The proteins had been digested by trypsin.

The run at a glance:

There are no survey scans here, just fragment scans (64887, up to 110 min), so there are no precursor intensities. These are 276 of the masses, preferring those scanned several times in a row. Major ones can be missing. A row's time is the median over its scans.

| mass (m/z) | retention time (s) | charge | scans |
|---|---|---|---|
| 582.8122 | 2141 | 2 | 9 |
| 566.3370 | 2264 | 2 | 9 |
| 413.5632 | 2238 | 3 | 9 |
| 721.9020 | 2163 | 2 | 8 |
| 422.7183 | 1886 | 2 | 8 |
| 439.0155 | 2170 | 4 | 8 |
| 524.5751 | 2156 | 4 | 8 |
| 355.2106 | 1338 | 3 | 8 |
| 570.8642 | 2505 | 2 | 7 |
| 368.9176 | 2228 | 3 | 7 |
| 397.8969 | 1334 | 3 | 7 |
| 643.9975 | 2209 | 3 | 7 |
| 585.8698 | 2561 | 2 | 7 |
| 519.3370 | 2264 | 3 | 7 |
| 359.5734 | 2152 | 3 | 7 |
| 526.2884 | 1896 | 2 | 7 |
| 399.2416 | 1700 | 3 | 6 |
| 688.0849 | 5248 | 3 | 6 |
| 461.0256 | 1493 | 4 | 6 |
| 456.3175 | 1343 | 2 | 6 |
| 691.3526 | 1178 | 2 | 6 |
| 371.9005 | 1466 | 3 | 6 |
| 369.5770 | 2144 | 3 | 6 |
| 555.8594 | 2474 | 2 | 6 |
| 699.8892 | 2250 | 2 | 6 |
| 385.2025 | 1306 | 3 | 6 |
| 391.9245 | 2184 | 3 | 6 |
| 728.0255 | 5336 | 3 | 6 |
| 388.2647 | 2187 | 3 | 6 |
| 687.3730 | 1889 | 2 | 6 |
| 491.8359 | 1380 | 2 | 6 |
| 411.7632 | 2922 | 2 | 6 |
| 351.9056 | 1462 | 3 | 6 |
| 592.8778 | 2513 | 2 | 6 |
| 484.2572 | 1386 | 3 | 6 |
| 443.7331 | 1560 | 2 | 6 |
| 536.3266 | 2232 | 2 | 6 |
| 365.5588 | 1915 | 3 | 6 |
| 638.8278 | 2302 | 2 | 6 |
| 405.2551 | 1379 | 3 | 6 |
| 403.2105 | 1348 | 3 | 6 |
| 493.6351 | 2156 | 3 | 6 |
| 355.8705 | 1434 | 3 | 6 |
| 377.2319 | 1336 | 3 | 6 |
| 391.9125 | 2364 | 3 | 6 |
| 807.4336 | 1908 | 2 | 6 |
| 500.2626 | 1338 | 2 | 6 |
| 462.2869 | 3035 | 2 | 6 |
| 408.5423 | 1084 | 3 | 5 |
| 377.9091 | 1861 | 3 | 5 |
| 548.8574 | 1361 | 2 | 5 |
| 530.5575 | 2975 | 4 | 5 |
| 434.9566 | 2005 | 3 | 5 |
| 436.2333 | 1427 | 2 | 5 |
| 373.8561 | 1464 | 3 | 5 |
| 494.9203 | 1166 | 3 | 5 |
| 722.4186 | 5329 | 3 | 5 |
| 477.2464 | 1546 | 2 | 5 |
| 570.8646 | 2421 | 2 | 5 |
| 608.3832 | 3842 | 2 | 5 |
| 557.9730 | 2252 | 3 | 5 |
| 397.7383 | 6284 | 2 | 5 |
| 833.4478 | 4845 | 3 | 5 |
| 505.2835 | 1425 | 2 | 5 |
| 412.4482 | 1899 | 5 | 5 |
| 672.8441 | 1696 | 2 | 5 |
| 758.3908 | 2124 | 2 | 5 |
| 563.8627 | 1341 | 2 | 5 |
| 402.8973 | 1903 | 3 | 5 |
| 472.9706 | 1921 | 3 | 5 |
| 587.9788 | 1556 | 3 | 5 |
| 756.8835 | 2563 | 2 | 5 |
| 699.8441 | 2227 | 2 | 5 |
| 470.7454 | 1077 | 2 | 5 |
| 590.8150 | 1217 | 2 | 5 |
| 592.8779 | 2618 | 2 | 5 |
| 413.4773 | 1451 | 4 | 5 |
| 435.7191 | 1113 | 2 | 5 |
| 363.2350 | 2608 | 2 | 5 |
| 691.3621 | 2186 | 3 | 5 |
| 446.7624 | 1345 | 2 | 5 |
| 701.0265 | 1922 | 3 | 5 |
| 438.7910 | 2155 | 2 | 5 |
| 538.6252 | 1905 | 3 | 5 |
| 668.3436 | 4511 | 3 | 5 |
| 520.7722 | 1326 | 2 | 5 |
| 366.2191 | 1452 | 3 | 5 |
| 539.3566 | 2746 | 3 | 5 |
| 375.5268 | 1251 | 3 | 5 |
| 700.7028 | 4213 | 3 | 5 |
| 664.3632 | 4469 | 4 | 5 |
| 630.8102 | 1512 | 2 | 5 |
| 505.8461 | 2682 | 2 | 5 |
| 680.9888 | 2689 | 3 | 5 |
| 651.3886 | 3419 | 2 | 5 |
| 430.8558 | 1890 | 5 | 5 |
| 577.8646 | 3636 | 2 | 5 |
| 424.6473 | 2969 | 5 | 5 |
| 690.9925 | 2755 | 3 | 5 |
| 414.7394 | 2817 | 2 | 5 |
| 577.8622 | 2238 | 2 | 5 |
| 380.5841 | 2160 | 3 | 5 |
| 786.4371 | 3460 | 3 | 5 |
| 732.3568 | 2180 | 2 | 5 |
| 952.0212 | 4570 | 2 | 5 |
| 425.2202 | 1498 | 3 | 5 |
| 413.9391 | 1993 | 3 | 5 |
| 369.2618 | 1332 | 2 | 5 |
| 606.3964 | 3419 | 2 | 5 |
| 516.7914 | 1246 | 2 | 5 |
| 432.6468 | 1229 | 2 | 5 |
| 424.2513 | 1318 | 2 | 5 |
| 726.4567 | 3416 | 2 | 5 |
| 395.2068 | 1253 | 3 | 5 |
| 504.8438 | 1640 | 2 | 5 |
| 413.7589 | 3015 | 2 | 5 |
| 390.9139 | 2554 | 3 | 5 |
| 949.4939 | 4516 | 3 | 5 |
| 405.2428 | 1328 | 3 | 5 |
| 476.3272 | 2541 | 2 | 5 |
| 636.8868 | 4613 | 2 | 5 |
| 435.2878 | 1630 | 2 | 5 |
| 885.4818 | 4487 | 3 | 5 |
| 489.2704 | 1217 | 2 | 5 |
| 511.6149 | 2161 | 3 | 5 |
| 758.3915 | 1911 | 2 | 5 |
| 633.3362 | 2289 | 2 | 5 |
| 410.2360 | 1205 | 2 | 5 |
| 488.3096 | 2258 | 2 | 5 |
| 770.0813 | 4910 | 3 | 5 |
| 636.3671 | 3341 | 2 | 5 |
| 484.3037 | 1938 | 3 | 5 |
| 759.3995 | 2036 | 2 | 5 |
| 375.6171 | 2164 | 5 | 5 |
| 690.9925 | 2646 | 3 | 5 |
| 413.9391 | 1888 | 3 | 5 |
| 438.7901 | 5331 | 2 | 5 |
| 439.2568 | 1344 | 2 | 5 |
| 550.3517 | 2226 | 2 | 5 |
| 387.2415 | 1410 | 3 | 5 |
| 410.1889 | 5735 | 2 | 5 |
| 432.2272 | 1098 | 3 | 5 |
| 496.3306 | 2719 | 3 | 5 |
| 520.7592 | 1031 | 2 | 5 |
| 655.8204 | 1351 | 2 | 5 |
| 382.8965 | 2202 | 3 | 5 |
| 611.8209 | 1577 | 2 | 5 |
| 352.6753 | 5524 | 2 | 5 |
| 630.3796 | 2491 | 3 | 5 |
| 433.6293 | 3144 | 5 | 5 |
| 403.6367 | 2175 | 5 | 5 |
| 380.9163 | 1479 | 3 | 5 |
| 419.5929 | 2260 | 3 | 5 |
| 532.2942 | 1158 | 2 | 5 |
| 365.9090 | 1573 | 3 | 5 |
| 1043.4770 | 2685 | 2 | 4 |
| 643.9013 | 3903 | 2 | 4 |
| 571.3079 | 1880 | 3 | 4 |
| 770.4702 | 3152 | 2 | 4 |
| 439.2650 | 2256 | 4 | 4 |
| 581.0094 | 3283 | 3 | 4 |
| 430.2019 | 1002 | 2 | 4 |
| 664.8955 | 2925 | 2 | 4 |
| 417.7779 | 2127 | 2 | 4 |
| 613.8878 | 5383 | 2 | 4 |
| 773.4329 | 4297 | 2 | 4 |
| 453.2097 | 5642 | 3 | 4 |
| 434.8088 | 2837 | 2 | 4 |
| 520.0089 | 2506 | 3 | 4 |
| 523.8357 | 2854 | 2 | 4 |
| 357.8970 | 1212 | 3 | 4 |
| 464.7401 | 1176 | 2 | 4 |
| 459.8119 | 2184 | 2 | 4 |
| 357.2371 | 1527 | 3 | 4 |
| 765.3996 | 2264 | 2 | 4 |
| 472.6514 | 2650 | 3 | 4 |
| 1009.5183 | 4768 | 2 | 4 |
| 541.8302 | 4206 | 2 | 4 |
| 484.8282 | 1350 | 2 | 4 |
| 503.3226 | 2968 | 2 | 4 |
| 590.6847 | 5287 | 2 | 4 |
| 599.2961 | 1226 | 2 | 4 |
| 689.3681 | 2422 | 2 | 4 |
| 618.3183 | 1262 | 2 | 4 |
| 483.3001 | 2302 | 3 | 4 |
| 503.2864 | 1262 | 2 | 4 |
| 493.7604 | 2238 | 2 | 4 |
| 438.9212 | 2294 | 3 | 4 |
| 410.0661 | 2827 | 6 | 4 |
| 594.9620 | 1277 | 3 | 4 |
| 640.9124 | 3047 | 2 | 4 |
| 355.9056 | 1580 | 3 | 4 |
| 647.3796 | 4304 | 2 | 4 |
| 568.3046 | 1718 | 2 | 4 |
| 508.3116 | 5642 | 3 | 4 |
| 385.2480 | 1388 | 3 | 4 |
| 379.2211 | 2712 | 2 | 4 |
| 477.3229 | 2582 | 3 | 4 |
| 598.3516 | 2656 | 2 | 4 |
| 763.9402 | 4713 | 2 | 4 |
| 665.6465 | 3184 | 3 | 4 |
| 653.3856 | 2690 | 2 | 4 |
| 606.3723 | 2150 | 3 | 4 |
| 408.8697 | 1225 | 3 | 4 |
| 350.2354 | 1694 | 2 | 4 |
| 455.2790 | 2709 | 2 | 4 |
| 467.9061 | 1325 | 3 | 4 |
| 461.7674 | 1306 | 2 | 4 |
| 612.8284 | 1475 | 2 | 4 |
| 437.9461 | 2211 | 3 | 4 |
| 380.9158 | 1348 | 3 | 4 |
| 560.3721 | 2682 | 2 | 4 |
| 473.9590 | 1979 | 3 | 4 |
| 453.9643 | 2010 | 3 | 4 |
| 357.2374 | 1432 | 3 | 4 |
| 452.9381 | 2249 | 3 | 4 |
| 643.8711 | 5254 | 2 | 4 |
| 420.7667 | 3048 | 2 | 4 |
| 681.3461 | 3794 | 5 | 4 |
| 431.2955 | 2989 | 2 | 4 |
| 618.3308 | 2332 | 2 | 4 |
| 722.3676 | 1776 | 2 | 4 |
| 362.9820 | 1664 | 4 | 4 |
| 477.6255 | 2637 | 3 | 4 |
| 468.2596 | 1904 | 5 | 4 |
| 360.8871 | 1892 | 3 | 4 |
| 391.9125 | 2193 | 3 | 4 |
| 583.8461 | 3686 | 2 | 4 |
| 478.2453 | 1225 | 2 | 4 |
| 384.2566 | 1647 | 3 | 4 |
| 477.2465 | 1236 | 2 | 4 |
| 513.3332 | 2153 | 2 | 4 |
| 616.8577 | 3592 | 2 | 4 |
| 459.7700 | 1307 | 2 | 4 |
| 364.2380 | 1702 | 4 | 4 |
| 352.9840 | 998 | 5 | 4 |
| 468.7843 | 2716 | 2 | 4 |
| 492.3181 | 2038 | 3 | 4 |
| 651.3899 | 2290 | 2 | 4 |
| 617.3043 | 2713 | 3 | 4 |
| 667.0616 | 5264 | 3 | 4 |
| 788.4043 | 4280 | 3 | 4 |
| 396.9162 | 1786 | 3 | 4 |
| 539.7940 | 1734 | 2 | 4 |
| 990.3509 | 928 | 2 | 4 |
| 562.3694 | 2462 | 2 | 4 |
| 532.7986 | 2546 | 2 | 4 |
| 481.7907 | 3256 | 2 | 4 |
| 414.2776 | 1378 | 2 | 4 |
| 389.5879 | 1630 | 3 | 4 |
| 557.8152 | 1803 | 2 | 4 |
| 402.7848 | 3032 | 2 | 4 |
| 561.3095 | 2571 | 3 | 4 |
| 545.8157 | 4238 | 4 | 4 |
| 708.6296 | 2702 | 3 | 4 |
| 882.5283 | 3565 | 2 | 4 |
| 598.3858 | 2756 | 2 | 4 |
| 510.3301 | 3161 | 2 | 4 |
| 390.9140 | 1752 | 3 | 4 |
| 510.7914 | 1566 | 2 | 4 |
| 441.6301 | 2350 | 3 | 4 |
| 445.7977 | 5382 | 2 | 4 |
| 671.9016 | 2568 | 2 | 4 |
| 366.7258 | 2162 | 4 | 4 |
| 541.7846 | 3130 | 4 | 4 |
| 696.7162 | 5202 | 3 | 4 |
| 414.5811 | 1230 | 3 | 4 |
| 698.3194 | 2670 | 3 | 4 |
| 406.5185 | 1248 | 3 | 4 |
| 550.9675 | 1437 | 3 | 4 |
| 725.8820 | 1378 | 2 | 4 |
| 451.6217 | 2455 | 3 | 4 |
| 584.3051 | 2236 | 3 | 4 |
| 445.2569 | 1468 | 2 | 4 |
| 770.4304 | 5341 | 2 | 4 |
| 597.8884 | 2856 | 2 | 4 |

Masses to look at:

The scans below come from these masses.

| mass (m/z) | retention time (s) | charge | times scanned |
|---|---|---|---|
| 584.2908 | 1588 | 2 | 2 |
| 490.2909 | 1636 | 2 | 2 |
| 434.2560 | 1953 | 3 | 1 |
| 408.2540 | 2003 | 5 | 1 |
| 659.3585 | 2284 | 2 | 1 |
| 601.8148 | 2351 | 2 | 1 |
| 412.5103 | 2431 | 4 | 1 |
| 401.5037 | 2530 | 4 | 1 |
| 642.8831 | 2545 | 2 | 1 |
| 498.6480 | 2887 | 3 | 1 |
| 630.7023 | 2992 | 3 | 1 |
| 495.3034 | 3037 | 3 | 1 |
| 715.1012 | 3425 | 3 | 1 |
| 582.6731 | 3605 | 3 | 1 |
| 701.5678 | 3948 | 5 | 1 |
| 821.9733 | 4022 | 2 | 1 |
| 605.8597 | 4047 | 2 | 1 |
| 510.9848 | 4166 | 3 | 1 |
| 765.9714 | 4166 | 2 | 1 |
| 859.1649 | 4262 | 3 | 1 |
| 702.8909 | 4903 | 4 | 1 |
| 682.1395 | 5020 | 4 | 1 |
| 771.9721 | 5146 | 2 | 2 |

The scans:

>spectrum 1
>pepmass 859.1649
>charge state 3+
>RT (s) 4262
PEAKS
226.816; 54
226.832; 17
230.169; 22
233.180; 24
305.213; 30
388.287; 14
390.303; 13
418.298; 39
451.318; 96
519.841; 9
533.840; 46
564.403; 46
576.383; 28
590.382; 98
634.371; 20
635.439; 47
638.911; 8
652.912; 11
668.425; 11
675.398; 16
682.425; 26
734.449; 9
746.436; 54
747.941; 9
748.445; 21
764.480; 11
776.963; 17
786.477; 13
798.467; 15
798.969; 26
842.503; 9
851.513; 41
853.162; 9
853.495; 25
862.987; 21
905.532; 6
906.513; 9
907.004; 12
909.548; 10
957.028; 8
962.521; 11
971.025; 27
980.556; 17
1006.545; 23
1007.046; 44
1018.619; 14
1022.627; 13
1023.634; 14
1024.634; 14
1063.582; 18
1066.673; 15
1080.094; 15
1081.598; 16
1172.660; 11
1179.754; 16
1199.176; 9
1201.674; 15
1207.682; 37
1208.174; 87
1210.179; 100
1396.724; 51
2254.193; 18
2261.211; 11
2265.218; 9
Ranking:
1) [TMTpro]-LSEK[TMTpro]LPSMTESEAIK[TMTpro] (confidence 99%)
Peaks accounted for:
mz,ion
305.213,whole tag
390.303,a1+
418.298,b1+
451.318,y1+
533.840,b4++
564.403,y2+
590.382,b5++
634.371,b3+
635.439,y3+
638.911,b6++
682.425,b7++
747.941,b8++
764.480,y4+
798.467,b9++
798.969,b9++ isotope
851.513,y5+
853.162,precursor-H2O+++
853.495,precursor-NH3+++
862.987,b10++
906.513,b11++
962.521,b12-NH3++
971.025,b12++
980.556,y6+
1006.545,b13++
1007.046,b13++ isotope
1063.582,y7-H2O+
1066.673,b4+
1081.598,y7+
1179.754,b5+
1396.724,y10+

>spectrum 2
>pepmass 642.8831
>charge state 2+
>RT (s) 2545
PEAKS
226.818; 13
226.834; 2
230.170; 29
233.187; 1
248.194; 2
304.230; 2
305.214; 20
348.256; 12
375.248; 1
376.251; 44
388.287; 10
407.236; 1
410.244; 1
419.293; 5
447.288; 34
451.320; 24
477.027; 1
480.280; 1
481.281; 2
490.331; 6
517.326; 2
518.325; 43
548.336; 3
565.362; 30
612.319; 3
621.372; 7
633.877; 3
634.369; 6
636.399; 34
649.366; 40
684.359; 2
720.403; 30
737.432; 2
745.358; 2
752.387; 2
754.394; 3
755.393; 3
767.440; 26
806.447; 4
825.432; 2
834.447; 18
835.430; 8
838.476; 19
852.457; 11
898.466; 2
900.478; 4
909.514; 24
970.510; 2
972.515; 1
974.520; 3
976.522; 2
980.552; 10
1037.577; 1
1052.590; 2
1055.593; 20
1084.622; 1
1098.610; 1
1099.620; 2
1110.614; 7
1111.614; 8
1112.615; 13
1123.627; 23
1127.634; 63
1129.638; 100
Ranking:
1) [TMTpro]-AAAMANK[TMTpro] (confidence 99%)
Peaks accounted for:
mz,ion
305.214,whole tag
348.256,a1+
376.251,b1+
419.293,a2+
447.288,b2+
451.320,y1+
490.331,a3+
518.325,b3+
548.336,y2-NH3+
565.362,y2+
621.372,a4+
633.877,precursor-H2O++
634.369,precursor-NH3++
636.399,y3+
649.366,b4+
720.403,b5+
767.440,y4+
806.447,a6+
834.447,b6+
838.476,y5+
909.514,y6+

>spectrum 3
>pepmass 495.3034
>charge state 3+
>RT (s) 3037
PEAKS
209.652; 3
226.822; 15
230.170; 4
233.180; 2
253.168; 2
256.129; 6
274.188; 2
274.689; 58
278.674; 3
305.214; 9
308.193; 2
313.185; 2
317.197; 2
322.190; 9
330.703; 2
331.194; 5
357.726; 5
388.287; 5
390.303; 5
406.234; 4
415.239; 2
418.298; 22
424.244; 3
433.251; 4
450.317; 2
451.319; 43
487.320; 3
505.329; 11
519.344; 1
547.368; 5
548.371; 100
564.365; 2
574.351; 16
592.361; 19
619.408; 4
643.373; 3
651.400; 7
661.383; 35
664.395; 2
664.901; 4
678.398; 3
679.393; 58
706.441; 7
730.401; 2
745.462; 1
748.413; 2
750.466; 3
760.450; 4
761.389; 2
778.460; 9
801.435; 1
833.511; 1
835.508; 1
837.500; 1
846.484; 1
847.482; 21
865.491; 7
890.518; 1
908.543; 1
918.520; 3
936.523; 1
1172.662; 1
Ranking:
1) [TMTpro]-ISSSVSAPK[TMTpro] (confidence 99%)
Peaks accounted for:
mz,ion
256.129,internal SAP
274.689,y2++
305.214,whole tag
390.303,a1+
418.298,b1+
451.319,y1+
487.320,b2-H2O+
505.329,b2+
548.371,y2+
564.365,a3+
574.351,b3-H2O+
592.361,b3+
619.408,y3+
651.400,a4+
661.383,b4-H2O+
679.393,b4+
706.441,y4+
750.466,a5+
760.450,b5-H2O+
778.460,b5+
837.500,a6+
847.482,b6-H2O+
865.491,b6+
918.520,b7-H2O+
936.523,b7+

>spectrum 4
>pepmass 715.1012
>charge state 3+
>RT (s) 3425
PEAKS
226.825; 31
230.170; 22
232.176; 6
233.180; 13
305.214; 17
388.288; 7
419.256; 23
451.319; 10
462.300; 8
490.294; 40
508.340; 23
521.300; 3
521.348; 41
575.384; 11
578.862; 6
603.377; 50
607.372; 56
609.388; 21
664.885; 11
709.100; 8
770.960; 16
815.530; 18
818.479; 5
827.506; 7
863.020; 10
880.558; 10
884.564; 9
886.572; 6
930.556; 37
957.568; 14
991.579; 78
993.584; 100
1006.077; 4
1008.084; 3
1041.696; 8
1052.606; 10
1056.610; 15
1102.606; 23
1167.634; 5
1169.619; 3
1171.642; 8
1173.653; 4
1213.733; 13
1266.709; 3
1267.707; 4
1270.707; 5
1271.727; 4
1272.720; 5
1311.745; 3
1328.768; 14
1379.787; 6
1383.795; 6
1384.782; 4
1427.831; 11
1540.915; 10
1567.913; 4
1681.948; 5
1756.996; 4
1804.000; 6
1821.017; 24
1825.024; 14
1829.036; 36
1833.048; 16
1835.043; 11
Ranking:
1) [TMTpro]-NAILVDGDK[TMTpro]TGK[TMTpro] (confidence 99%)
Peaks accounted for:
mz,ion
305.214,whole tag
419.256,b1+
451.319,y1+
462.300,a2+
490.294,b2+
508.340,y2+
521.348,y4++
575.384,a3+
578.862,y5++
603.377,b3+
607.372,y6++
609.388,y3+
664.885,y7++
709.100,precursor-H2O+++
770.960,y9++
815.530,b5+
818.479,b10++
827.506,y10++
863.020,y11++
930.556,b6+
1041.696,y4+
1102.606,b8+
1213.733,y6+
1311.745,y7-NH3+
1328.768,y7+
1427.831,y8+
1540.915,y9+

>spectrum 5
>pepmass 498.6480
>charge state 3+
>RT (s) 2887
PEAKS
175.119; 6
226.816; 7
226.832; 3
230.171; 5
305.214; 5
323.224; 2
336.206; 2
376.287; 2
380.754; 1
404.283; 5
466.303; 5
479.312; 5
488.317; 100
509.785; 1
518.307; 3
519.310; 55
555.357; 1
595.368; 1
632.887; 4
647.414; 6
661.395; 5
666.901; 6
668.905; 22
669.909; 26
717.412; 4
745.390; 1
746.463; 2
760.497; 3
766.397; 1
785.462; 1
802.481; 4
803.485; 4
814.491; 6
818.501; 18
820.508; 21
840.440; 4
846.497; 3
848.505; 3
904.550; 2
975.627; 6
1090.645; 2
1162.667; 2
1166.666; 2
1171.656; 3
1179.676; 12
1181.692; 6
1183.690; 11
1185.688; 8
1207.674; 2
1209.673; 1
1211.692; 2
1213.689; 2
Ranking:
1) [TMTpro]-VDPTLGK[TMTpro]R (confidence 95%)
Peaks accounted for:
mz,ion
175.119,y1+
305.214,whole tag
376.287,a1+
380.754,y4-NH3++
404.283,b1+
479.312,y6-H2O++
488.317,y6++
519.310,b2+
647.414,y3-NH3+
717.412,b4+
760.497,y4-NH3+
975.627,y6+
1090.645,y7+

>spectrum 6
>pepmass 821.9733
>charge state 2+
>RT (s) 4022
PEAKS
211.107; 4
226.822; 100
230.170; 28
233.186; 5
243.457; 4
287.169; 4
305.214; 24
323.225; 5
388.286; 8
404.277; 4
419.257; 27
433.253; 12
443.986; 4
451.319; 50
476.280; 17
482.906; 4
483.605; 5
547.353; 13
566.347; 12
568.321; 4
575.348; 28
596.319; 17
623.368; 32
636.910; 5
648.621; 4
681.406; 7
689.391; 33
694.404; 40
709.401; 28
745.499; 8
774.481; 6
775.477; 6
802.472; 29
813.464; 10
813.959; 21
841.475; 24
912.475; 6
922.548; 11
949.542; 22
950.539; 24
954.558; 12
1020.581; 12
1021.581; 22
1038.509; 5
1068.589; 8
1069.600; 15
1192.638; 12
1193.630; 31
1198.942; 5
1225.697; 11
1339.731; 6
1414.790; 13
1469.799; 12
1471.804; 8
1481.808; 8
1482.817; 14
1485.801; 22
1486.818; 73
Ranking:
1) [TMTpro]-NGVNLFAGDK[TMTpro] (confidence 99%)
Peaks accounted for:
mz,ion
305.214,whole tag
419.257,b1+
451.319,y1+
476.280,b2+
547.353,a3+
566.347,y2+
575.348,b3+
623.368,y3+
689.391,b4+
694.404,y4+
774.481,a5+
802.472,b5+
813.464,precursor-NH3++
841.475,y5+
949.542,b6+
950.539,b6+ isotope
954.558,y6+
1020.581,b7+
1068.589,y7+
1192.638,b9+

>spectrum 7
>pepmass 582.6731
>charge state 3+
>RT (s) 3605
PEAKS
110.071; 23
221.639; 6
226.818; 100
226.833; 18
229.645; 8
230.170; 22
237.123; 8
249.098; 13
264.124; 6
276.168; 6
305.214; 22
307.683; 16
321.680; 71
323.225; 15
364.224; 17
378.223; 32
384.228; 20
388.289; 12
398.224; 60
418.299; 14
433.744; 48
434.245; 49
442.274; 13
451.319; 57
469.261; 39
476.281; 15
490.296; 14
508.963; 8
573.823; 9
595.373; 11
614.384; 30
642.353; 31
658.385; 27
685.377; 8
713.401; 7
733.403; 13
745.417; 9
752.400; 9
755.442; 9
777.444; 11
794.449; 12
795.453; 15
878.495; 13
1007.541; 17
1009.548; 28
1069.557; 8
Ranking:
1) [TMTpro]-HAEILTYYK[TMTpro] (confidence 99%)
Peaks accounted for:
mz,ion
110.071,H immonium
221.639,b1++
305.214,whole tag
321.680,b3++
378.223,b4++
442.274,b1+
451.319,y1+
476.281,b6-H2O++
614.384,y2+
642.353,b3+
755.442,b4+
777.444,y3+
878.495,y4+

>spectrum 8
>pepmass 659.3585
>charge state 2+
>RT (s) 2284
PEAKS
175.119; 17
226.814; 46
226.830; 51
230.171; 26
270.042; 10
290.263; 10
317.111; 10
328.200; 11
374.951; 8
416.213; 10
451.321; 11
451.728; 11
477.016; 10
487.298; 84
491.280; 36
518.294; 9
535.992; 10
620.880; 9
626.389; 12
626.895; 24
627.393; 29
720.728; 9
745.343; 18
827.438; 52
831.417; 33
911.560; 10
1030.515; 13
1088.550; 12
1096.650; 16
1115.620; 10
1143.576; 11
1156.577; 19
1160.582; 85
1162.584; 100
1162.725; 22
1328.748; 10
Ranking:
1) [TMTpro]-GEPQDAAGLR (confidence 70%)
2) anything else (confidence 30%)
Peaks accounted for:
mz,ion
175.119,y1+
328.200,y3-NH3+
487.298,y5+
491.280,b2+
827.438,y8+
831.417,b5+
1030.515,b8+

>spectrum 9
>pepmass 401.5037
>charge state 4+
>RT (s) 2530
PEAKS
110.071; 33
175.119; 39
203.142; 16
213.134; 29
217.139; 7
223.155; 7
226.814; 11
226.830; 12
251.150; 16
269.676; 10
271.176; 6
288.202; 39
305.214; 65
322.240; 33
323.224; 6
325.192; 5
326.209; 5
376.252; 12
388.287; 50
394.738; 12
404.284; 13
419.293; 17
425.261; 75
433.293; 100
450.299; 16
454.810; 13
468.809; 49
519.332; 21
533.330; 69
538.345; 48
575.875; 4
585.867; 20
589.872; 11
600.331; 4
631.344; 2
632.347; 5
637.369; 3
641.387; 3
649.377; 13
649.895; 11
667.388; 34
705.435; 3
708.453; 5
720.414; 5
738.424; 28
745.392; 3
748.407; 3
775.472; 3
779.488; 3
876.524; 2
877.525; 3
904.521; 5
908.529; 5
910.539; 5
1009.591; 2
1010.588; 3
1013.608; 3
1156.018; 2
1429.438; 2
Ranking:
1) [TMTpro]-QK[TMTpro]AELHLR (confidence 99%)
Peaks accounted for:
mz,ion
110.071,H immonium
175.119,y1+
213.134,y3++
223.155,internal LH-CO
251.150,internal LH
269.676,y4++
271.176,y2-NH3+
288.202,y2+
305.214,whole tag
325.192,y5-H2O++
425.261,y3+
433.293,b2++
468.809,b3++
533.330,b4++
538.345,y4+
585.867,y7++
589.872,b5++
649.377,y5-H2O+
667.388,y5+
720.414,y6-H2O+
738.424,y6+

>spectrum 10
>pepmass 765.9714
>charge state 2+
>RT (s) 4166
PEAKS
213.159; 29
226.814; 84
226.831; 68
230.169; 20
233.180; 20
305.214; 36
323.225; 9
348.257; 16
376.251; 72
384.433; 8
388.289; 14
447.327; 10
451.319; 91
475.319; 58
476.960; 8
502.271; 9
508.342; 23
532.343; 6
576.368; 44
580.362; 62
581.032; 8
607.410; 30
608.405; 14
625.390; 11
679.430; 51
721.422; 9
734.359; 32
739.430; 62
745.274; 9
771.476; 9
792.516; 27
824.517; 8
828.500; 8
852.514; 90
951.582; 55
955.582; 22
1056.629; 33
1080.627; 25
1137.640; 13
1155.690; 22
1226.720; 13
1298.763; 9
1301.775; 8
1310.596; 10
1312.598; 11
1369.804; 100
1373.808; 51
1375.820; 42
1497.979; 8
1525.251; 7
Ranking:
1) [TMTpro]-AVTYLVEK[TMTpro] (confidence 99%)
Peaks accounted for:
mz,ion
213.159,internal LV
305.214,whole tag
348.257,a1+
376.251,b1+
447.327,a2+
451.319,y1+
475.319,b2+
576.368,b3+
580.362,y2+
679.430,y3+
721.422,b4-H2O+
739.430,b4+
792.516,y4+
824.517,a5+
852.514,b5+
951.582,b6+
955.582,y5+
1056.629,y6+
1080.627,b7+
1155.690,y7+

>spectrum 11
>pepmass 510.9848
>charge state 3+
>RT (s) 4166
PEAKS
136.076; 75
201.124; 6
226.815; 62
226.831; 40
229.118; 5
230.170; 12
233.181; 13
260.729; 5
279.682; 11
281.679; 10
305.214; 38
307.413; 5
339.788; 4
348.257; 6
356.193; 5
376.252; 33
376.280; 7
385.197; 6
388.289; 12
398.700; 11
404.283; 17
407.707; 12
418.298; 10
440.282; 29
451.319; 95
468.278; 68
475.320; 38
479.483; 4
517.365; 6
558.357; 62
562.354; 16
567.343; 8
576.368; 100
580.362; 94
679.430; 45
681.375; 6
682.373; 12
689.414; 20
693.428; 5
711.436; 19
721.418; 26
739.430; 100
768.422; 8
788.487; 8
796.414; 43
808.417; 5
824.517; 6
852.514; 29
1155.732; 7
Same neutral mass as scan 10, in a different charge state and at about the same time. The peaks in common include scan 10's b1+, b2+, b3+, b4+, b5+, y1+, y2+ and y3+.
Ranking:
1) [TMTpro]-AVTYLVEK[TMTpro] (confidence 99%)
Peaks accounted for:
mz,ion
136.076,Y immonium
201.124,internal VT
229.118,internal VE
281.679,y2-H2O++
305.214,whole tag
348.257,a1+
376.252,b1+
451.319,y1+
475.320,b2+
558.357,b3-H2O+
562.354,y2-H2O+
576.368,b3+
580.362,y2+
679.430,y3+
711.436,a4+
721.418,b4-H2O+
739.430,b4+
824.517,a5+
852.514,b5+

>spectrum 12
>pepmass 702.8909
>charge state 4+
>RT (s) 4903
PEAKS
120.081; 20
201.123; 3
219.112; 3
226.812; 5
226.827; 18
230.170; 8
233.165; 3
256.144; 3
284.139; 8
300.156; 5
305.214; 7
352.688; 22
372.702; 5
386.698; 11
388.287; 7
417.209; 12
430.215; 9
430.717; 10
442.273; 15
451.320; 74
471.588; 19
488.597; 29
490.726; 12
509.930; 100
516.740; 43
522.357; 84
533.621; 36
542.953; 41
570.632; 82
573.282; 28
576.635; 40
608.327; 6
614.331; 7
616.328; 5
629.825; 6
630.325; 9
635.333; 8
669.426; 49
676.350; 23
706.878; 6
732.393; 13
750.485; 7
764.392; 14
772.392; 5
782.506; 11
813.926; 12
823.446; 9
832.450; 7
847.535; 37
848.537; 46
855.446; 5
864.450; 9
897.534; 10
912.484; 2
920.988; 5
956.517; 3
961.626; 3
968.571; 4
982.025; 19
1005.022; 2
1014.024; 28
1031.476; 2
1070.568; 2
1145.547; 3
Ranking:
1) [TMTpro]-HFDEM[Oxidation]K[TMTpro]DVTIADLFAK[TMTpro] (confidence 99%)
Peaks accounted for:
mz,ion
120.081,F immonium
201.123,internal VT
219.112,internal FA
300.156,internal IAD
305.214,whole tag
352.688,b3++
417.209,b4++
442.273,b1+
451.320,y1+
471.588,b6+++
490.726,b5++
509.930,b7+++
522.357,y2+
542.953,b8+++
576.635,b9+++
614.331,b10+++
669.426,y3+
676.350,b12+++
706.878,b6++
764.392,b7++
782.506,y4+
813.926,b8++
855.446,b9-H2O++
864.450,b9++
897.534,y5+
912.484,b10-NH3++
920.988,b10++
956.517,b11++
968.571,y6+
1005.022,b12-H2O++
1014.024,b12++
1070.568,b13++

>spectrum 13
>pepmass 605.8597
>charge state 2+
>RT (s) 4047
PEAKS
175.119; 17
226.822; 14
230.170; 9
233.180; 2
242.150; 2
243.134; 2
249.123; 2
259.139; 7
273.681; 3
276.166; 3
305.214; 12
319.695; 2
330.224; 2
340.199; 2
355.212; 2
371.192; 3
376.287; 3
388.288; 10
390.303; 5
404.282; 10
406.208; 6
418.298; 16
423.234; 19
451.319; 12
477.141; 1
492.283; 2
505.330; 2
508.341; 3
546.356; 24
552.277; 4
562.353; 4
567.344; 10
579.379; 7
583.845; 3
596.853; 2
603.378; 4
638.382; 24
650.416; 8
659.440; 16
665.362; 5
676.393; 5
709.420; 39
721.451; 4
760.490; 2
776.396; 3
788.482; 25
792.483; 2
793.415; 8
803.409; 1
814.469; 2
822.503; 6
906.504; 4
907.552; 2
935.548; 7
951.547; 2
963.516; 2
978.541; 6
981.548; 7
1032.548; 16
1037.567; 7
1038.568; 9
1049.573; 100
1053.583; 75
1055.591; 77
Ranking:
1) [TMTpro]-LQIEFTR (confidence 99%)
Peaks accounted for:
mz,ion
175.119,y1+
259.139,y2-NH3+
276.166,y2+
305.214,whole tag
371.192,internal QIE
390.303,a1+
406.208,y3-NH3+
418.298,b1+
423.234,y3+
546.356,b2+
552.277,y4+
596.853,precursor-H2O++
659.440,b3+
665.362,y5+
760.490,a4+
776.396,y6-NH3+
788.482,b4+
793.415,y6+
907.552,a5+
935.548,b5+
Likely also present: [TMTpro]-VYAAIEAGDK[TMTpro]AAAQK[TMTpro]/4 at m/z 605.36, with y1+ 451.319, b2+ 567.344, y2+ 579.379, b3+ 638.382, y3+ 650.416, b4+ 709.420, y4+ 721.451, b5+ 822.503, b6+ 951.547

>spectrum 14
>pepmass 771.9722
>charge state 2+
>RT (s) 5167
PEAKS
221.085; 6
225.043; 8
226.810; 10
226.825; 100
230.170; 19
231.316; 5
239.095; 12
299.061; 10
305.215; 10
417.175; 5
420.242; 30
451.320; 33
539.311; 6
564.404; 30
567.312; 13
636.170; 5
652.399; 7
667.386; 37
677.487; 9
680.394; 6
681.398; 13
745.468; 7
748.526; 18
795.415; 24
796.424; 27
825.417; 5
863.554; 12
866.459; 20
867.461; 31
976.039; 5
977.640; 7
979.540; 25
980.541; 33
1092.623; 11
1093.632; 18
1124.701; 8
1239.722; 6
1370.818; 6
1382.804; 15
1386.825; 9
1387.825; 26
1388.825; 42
Ranking:
1) [TMTpro]-N[Deamidated]FIDAIIK[TMTpro] (confidence 99%)
Peaks accounted for:
mz,ion
305.215,whole tag
420.242,b1+
451.320,y1+
539.311,a2+
564.404,y2+
567.312,b2+
652.399,a3+
677.487,y3+
680.394,b3+
748.526,y4+
795.415,b4+
863.554,y5+
866.459,b5+
979.540,b6+
1092.623,b7+

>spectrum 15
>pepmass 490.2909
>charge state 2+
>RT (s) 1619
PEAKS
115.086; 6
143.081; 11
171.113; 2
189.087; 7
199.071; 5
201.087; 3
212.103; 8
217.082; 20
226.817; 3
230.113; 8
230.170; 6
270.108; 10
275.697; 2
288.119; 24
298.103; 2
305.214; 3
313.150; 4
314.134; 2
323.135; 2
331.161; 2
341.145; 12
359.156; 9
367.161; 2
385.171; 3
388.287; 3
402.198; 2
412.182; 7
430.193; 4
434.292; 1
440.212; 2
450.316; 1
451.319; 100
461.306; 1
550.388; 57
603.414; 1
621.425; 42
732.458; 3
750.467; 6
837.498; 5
Ranking:
1) AASEAVK[TMTpro] (confidence 99%)
Peaks accounted for:
mz,ion
115.086,a2+
143.081,b2+
171.113,internal AV
189.087,internal SE-CO
199.071,internal SE-H2O
201.087,internal EA
212.103,b3-H2O+
217.082,internal SE
230.113,b3+
270.108,internal ASE-H2O
288.119,internal ASE
305.214,whole tag
331.161,a4+
341.145,b4-H2O+
359.156,b4+
402.198,a5+
412.182,b5-H2O+
430.193,b5+
434.292,y1-NH3+
451.319,y1+
550.388,y2+
603.414,y3-H2O+
621.425,y3+
732.458,y4-H2O+
750.467,y4+
837.498,y5+

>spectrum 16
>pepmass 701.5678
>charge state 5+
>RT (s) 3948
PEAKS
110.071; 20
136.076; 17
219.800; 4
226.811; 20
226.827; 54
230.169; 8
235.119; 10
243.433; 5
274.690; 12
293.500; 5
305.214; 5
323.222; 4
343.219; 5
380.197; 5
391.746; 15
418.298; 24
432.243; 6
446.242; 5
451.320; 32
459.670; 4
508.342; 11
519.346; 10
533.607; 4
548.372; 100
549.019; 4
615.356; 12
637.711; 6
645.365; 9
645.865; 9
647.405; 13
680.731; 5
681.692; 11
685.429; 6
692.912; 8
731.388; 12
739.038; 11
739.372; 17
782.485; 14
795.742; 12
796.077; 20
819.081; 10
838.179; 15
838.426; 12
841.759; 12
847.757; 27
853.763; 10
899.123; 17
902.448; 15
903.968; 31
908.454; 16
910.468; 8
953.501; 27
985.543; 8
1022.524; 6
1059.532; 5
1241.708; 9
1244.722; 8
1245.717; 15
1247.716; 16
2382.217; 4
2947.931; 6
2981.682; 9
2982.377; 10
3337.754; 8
Ranking:
1) [TMTpro]-LTQEQLDNFRQEVHGN[Deamidated]GLSSYPHPK[TMTpro] (confidence 90%)
Peaks accounted for:
mz,ion
110.071,H immonium
136.076,Y immonium
235.119,internal PH
274.690,y2++
305.214,whole tag
343.219,y3++
391.746,y4++
418.298,b1+
451.320,y1+
519.346,b2+
548.372,y2+
645.365,y9++
645.865,y9++ isotope
647.405,b3+
681.692,b14+++
685.429,y3+
731.388,y11++
739.038,b16+++
739.372,b16+++ isotope
782.485,y4+
795.742,b18+++
796.077,b18+++ isotope
853.763,b20+++
903.968,b12++
953.501,b13++

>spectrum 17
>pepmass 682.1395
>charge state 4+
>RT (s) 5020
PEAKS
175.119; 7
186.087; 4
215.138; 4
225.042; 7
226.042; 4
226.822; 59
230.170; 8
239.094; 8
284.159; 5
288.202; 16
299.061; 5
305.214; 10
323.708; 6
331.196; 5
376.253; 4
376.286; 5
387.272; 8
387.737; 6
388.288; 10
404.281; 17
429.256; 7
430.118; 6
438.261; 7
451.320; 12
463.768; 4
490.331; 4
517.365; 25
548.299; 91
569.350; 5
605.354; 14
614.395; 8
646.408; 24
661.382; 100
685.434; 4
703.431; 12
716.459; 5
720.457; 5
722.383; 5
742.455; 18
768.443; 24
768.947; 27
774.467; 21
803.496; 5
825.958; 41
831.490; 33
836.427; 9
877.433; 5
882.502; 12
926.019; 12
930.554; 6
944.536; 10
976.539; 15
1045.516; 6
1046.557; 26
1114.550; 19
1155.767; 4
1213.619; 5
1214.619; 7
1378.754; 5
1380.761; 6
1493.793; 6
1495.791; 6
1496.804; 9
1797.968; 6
Ranking:
1) [TMTpro]-AGDIITSLN[Deamidated]GK[TMTpro]PLNSFAELR (confidence 98%)
Peaks accounted for:
mz,ion
175.119,y1+
215.138,internal IT
288.202,y2+
305.214,whole tag
376.253,b1+
490.331,internal GK[TMTpro]
548.299,b3+
605.354,internal N[Deamidated]GK[TMTpro]
661.382,b4+
722.383,y6+
768.443,y11++
768.947,y11++ isotope
774.467,b5+
825.958,y12++
831.490,b11-H2O++
836.427,y7+
882.502,y13++
926.019,y14++
944.536,b7-H2O+
976.539,y15++
1046.557,y9+

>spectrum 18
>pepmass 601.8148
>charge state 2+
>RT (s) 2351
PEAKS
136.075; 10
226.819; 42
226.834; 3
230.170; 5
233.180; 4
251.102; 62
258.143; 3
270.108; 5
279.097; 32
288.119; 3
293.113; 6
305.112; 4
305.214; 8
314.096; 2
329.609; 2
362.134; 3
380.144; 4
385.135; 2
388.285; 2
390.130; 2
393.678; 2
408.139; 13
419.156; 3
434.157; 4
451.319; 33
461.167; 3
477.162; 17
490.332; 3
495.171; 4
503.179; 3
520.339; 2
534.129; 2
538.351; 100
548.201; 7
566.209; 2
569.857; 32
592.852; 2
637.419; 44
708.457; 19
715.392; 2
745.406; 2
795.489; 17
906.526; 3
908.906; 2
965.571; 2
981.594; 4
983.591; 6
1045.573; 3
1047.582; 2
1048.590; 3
Ranking:
1) DYESAVSK[TMTpro] (confidence 99%)
Peaks accounted for:
mz,ion
136.075,Y immonium
251.102,a2+
258.143,internal SAV
270.108,internal ESA-H2O
279.097,b2+
288.119,internal ESA
293.113,internal YE
305.214,whole tag
380.144,a3+
390.130,b3-H2O+
408.139,b3+
451.319,y1+
477.162,b4-H2O+
495.171,b4+
520.339,y2-H2O+
538.351,y2+
548.201,b5-H2O+
566.209,b5+
637.419,y3+
708.457,y4+
795.489,y5+
906.526,y6-H2O+

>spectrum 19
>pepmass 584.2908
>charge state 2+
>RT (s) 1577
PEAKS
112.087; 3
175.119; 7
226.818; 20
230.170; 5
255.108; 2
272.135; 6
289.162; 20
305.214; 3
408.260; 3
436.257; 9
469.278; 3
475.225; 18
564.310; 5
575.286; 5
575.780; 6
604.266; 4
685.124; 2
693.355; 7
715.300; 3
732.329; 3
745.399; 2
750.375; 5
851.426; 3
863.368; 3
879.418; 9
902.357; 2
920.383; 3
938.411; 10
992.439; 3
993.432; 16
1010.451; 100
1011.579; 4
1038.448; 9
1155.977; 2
Ranking:
1) [TMTpro]-MQEGQ[Deamidated]NR (confidence 99%)
Peaks accounted for:
mz,ion
112.087,R-NH3 immonium
175.119,y1+
272.135,y2-NH3+
289.162,y2+
305.214,whole tag
408.260,a1+
436.257,b1+
475.225,y4+
564.310,b2+
575.286,precursor-H2O++
575.780,precursor-NH3++
604.266,y5+
693.355,b3+
715.300,y6-NH3+
732.329,y6+
750.375,b4+
851.426,a5+
879.418,b5+

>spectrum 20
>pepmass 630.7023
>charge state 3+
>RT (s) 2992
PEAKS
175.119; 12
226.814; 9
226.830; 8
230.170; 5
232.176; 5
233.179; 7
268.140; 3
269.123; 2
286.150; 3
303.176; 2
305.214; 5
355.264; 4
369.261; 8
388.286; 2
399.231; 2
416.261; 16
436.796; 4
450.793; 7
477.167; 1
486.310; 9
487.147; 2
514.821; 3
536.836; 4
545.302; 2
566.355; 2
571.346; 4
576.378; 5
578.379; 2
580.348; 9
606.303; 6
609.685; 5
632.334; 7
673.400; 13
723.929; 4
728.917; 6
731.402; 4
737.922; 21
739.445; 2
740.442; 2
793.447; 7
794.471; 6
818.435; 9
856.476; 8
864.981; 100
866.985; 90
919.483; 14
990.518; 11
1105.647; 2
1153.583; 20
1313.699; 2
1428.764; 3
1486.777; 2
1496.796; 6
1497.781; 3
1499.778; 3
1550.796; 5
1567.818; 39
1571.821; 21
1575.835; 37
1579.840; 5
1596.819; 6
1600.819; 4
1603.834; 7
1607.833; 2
Ranking:
1) [TMTpro]-K[TMTpro]YATSVSELQR (confidence 99%)
Peaks accounted for:
mz,ion
175.119,y1+
286.150,y2-NH3+
303.176,y2+
305.214,whole tag
369.261,b1++
399.231,y3-NH3+
416.261,y3+
450.793,b2++
486.310,b3++
536.836,b4++
545.302,y4+
571.346,b5-H2O++
580.348,b5++
632.334,y5+
673.400,b7++
728.917,b8-H2O++
731.402,y6+
737.922,b8++
794.471,b9++
818.435,y7+
919.483,y8+
990.518,y9+
1153.583,y10+

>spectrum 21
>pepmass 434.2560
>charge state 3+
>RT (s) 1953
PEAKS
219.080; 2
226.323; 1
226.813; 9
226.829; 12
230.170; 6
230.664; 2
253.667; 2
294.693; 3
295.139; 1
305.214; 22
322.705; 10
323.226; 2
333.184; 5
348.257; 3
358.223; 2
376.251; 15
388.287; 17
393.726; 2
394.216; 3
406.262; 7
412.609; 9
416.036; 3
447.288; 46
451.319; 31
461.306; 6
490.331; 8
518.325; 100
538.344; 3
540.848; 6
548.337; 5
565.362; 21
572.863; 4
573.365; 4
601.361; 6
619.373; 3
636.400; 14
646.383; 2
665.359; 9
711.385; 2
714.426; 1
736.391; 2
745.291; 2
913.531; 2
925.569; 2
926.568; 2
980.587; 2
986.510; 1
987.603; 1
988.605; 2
Compared with scan 2, this peptide measures about 15.99 Da heavier. Recurring here: scan 2's b1+, b2+, b3+, y1+, y2+ and y3+. Moved by the same mass: that scan's b4+ to 665.359, b5+ to 736.391.
Ranking:
1) [TMTpro]-AAAM[Oxidation]ANK[TMTpro] (confidence 99%)
Peaks accounted for:
mz,ion
219.080,internal AM[Oxidation]
305.214,whole tag
348.257,a1+
376.251,b1+
447.288,b2+
451.319,y1+
490.331,a3+
518.325,b3+
548.337,y2-NH3+
565.362,y2+
601.361,b4-CH4SO+
619.373,y3-NH3+
636.400,y3+
665.359,b4+
736.391,b5+

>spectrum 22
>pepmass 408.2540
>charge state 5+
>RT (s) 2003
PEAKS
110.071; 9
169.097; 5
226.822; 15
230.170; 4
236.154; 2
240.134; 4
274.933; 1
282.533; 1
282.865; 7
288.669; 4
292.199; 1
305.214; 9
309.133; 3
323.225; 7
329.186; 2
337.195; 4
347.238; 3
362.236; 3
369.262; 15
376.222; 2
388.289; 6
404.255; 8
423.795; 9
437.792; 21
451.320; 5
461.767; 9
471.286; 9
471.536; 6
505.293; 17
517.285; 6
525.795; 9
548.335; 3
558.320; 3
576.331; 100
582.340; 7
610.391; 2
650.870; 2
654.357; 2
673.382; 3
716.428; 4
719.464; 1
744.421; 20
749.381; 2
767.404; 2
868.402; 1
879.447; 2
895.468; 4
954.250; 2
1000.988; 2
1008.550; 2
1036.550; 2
Ranking:
1) [TMTpro]-K[TMTpro]HLQDEAK[TMTpro]R (confidence 70%)
2) anything else (confidence 30%)
Peaks accounted for:
mz,ion
110.071,H immonium
226.822,y3+++
292.199,b2+++
305.214,whole tag
369.262,b1++
404.255,y4++
437.792,b2++
461.767,y5++
517.285,y6-NH3++
525.795,y6++
582.340,y7++
650.870,y8++

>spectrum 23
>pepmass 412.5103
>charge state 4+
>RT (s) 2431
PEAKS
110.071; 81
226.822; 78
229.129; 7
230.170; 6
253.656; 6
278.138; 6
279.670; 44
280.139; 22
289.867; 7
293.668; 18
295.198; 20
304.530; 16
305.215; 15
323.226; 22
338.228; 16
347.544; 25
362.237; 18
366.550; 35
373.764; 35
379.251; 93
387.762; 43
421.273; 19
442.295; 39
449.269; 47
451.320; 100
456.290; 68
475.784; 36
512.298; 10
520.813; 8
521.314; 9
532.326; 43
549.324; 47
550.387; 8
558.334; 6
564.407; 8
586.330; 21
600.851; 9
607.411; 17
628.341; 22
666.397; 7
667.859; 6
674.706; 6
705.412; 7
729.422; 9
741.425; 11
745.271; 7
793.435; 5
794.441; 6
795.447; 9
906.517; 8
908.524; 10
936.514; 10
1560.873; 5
Ranking:
1) [TMTpro]-RLTVHEGVK[TMTpro] (confidence 98%)
Peaks accounted for:
mz,ion
110.071,H immonium
304.530,b5+++
305.215,whole tag
338.228,b3++
347.544,b6+++
366.550,b7+++
379.251,b4-NH3++
387.762,b4++
451.320,y1+
456.290,b5++
512.298,b6-NH3++
520.813,b6++
521.314,b6++ isotope
549.324,b7++
550.387,y2+
607.411,y3+

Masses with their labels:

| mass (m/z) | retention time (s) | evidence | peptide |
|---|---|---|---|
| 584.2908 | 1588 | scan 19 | [TMTpro]-MQEGQ[Deamidated]NR |
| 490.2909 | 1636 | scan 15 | AASEAVK[TMTpro] |
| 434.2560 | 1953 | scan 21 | [TMTpro]-AAAM[Oxidation]ANK[TMTpro] |
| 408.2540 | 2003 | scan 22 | [TMTpro]-K[TMTpro]HLQDEAK[TMTpro]R (uncertain) |
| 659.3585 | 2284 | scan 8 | [TMTpro]-GEPQDAAGLR (uncertain) |
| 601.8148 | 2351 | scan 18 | DYESAVSK[TMTpro] |
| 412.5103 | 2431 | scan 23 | [TMTpro]-RLTVHEGVK[TMTpro] |
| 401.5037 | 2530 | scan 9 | [TMTpro]-QK[TMTpro]AELHLR |
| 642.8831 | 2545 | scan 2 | [TMTpro]-AAAMANK[TMTpro] |
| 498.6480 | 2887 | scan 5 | [TMTpro]-VDPTLGK[TMTpro]R |
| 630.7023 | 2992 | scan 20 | [TMTpro]-K[TMTpro]YATSVSELQR |
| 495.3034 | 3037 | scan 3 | [TMTpro]-ISSSVSAPK[TMTpro] |
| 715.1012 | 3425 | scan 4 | [TMTpro]-NAILVDGDK[TMTpro]TGK[TMTpro] |
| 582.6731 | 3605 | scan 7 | [TMTpro]-HAEILTYYK[TMTpro] |
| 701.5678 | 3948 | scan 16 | [TMTpro]-LTQEQLDNFRQEVHGN[Deamidated]GLSSYPHPK[TMTpro] |
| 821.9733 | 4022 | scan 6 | [TMTpro]-NGVNLFAGDK[TMTpro] |
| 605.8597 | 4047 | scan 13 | [TMTpro]-LQIEFTR |
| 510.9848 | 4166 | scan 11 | [TMTpro]-AVTYLVEK[TMTpro] |
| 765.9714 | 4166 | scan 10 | [TMTpro]-AVTYLVEK[TMTpro] |
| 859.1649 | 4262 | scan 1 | [TMTpro]-LSEK[TMTpro]LPSMTESEAIK[TMTpro] |
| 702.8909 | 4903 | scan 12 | [TMTpro]-HFDEM[Oxidation]K[TMTpro]DVTIADLFAK[TMTpro] |
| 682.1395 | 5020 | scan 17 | [TMTpro]-AGDIITSLN[Deamidated]GK[TMTpro]PLNSFAELR |
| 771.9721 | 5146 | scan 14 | [TMTpro]-N[Deamidated]FIDAIIK[TMTpro] |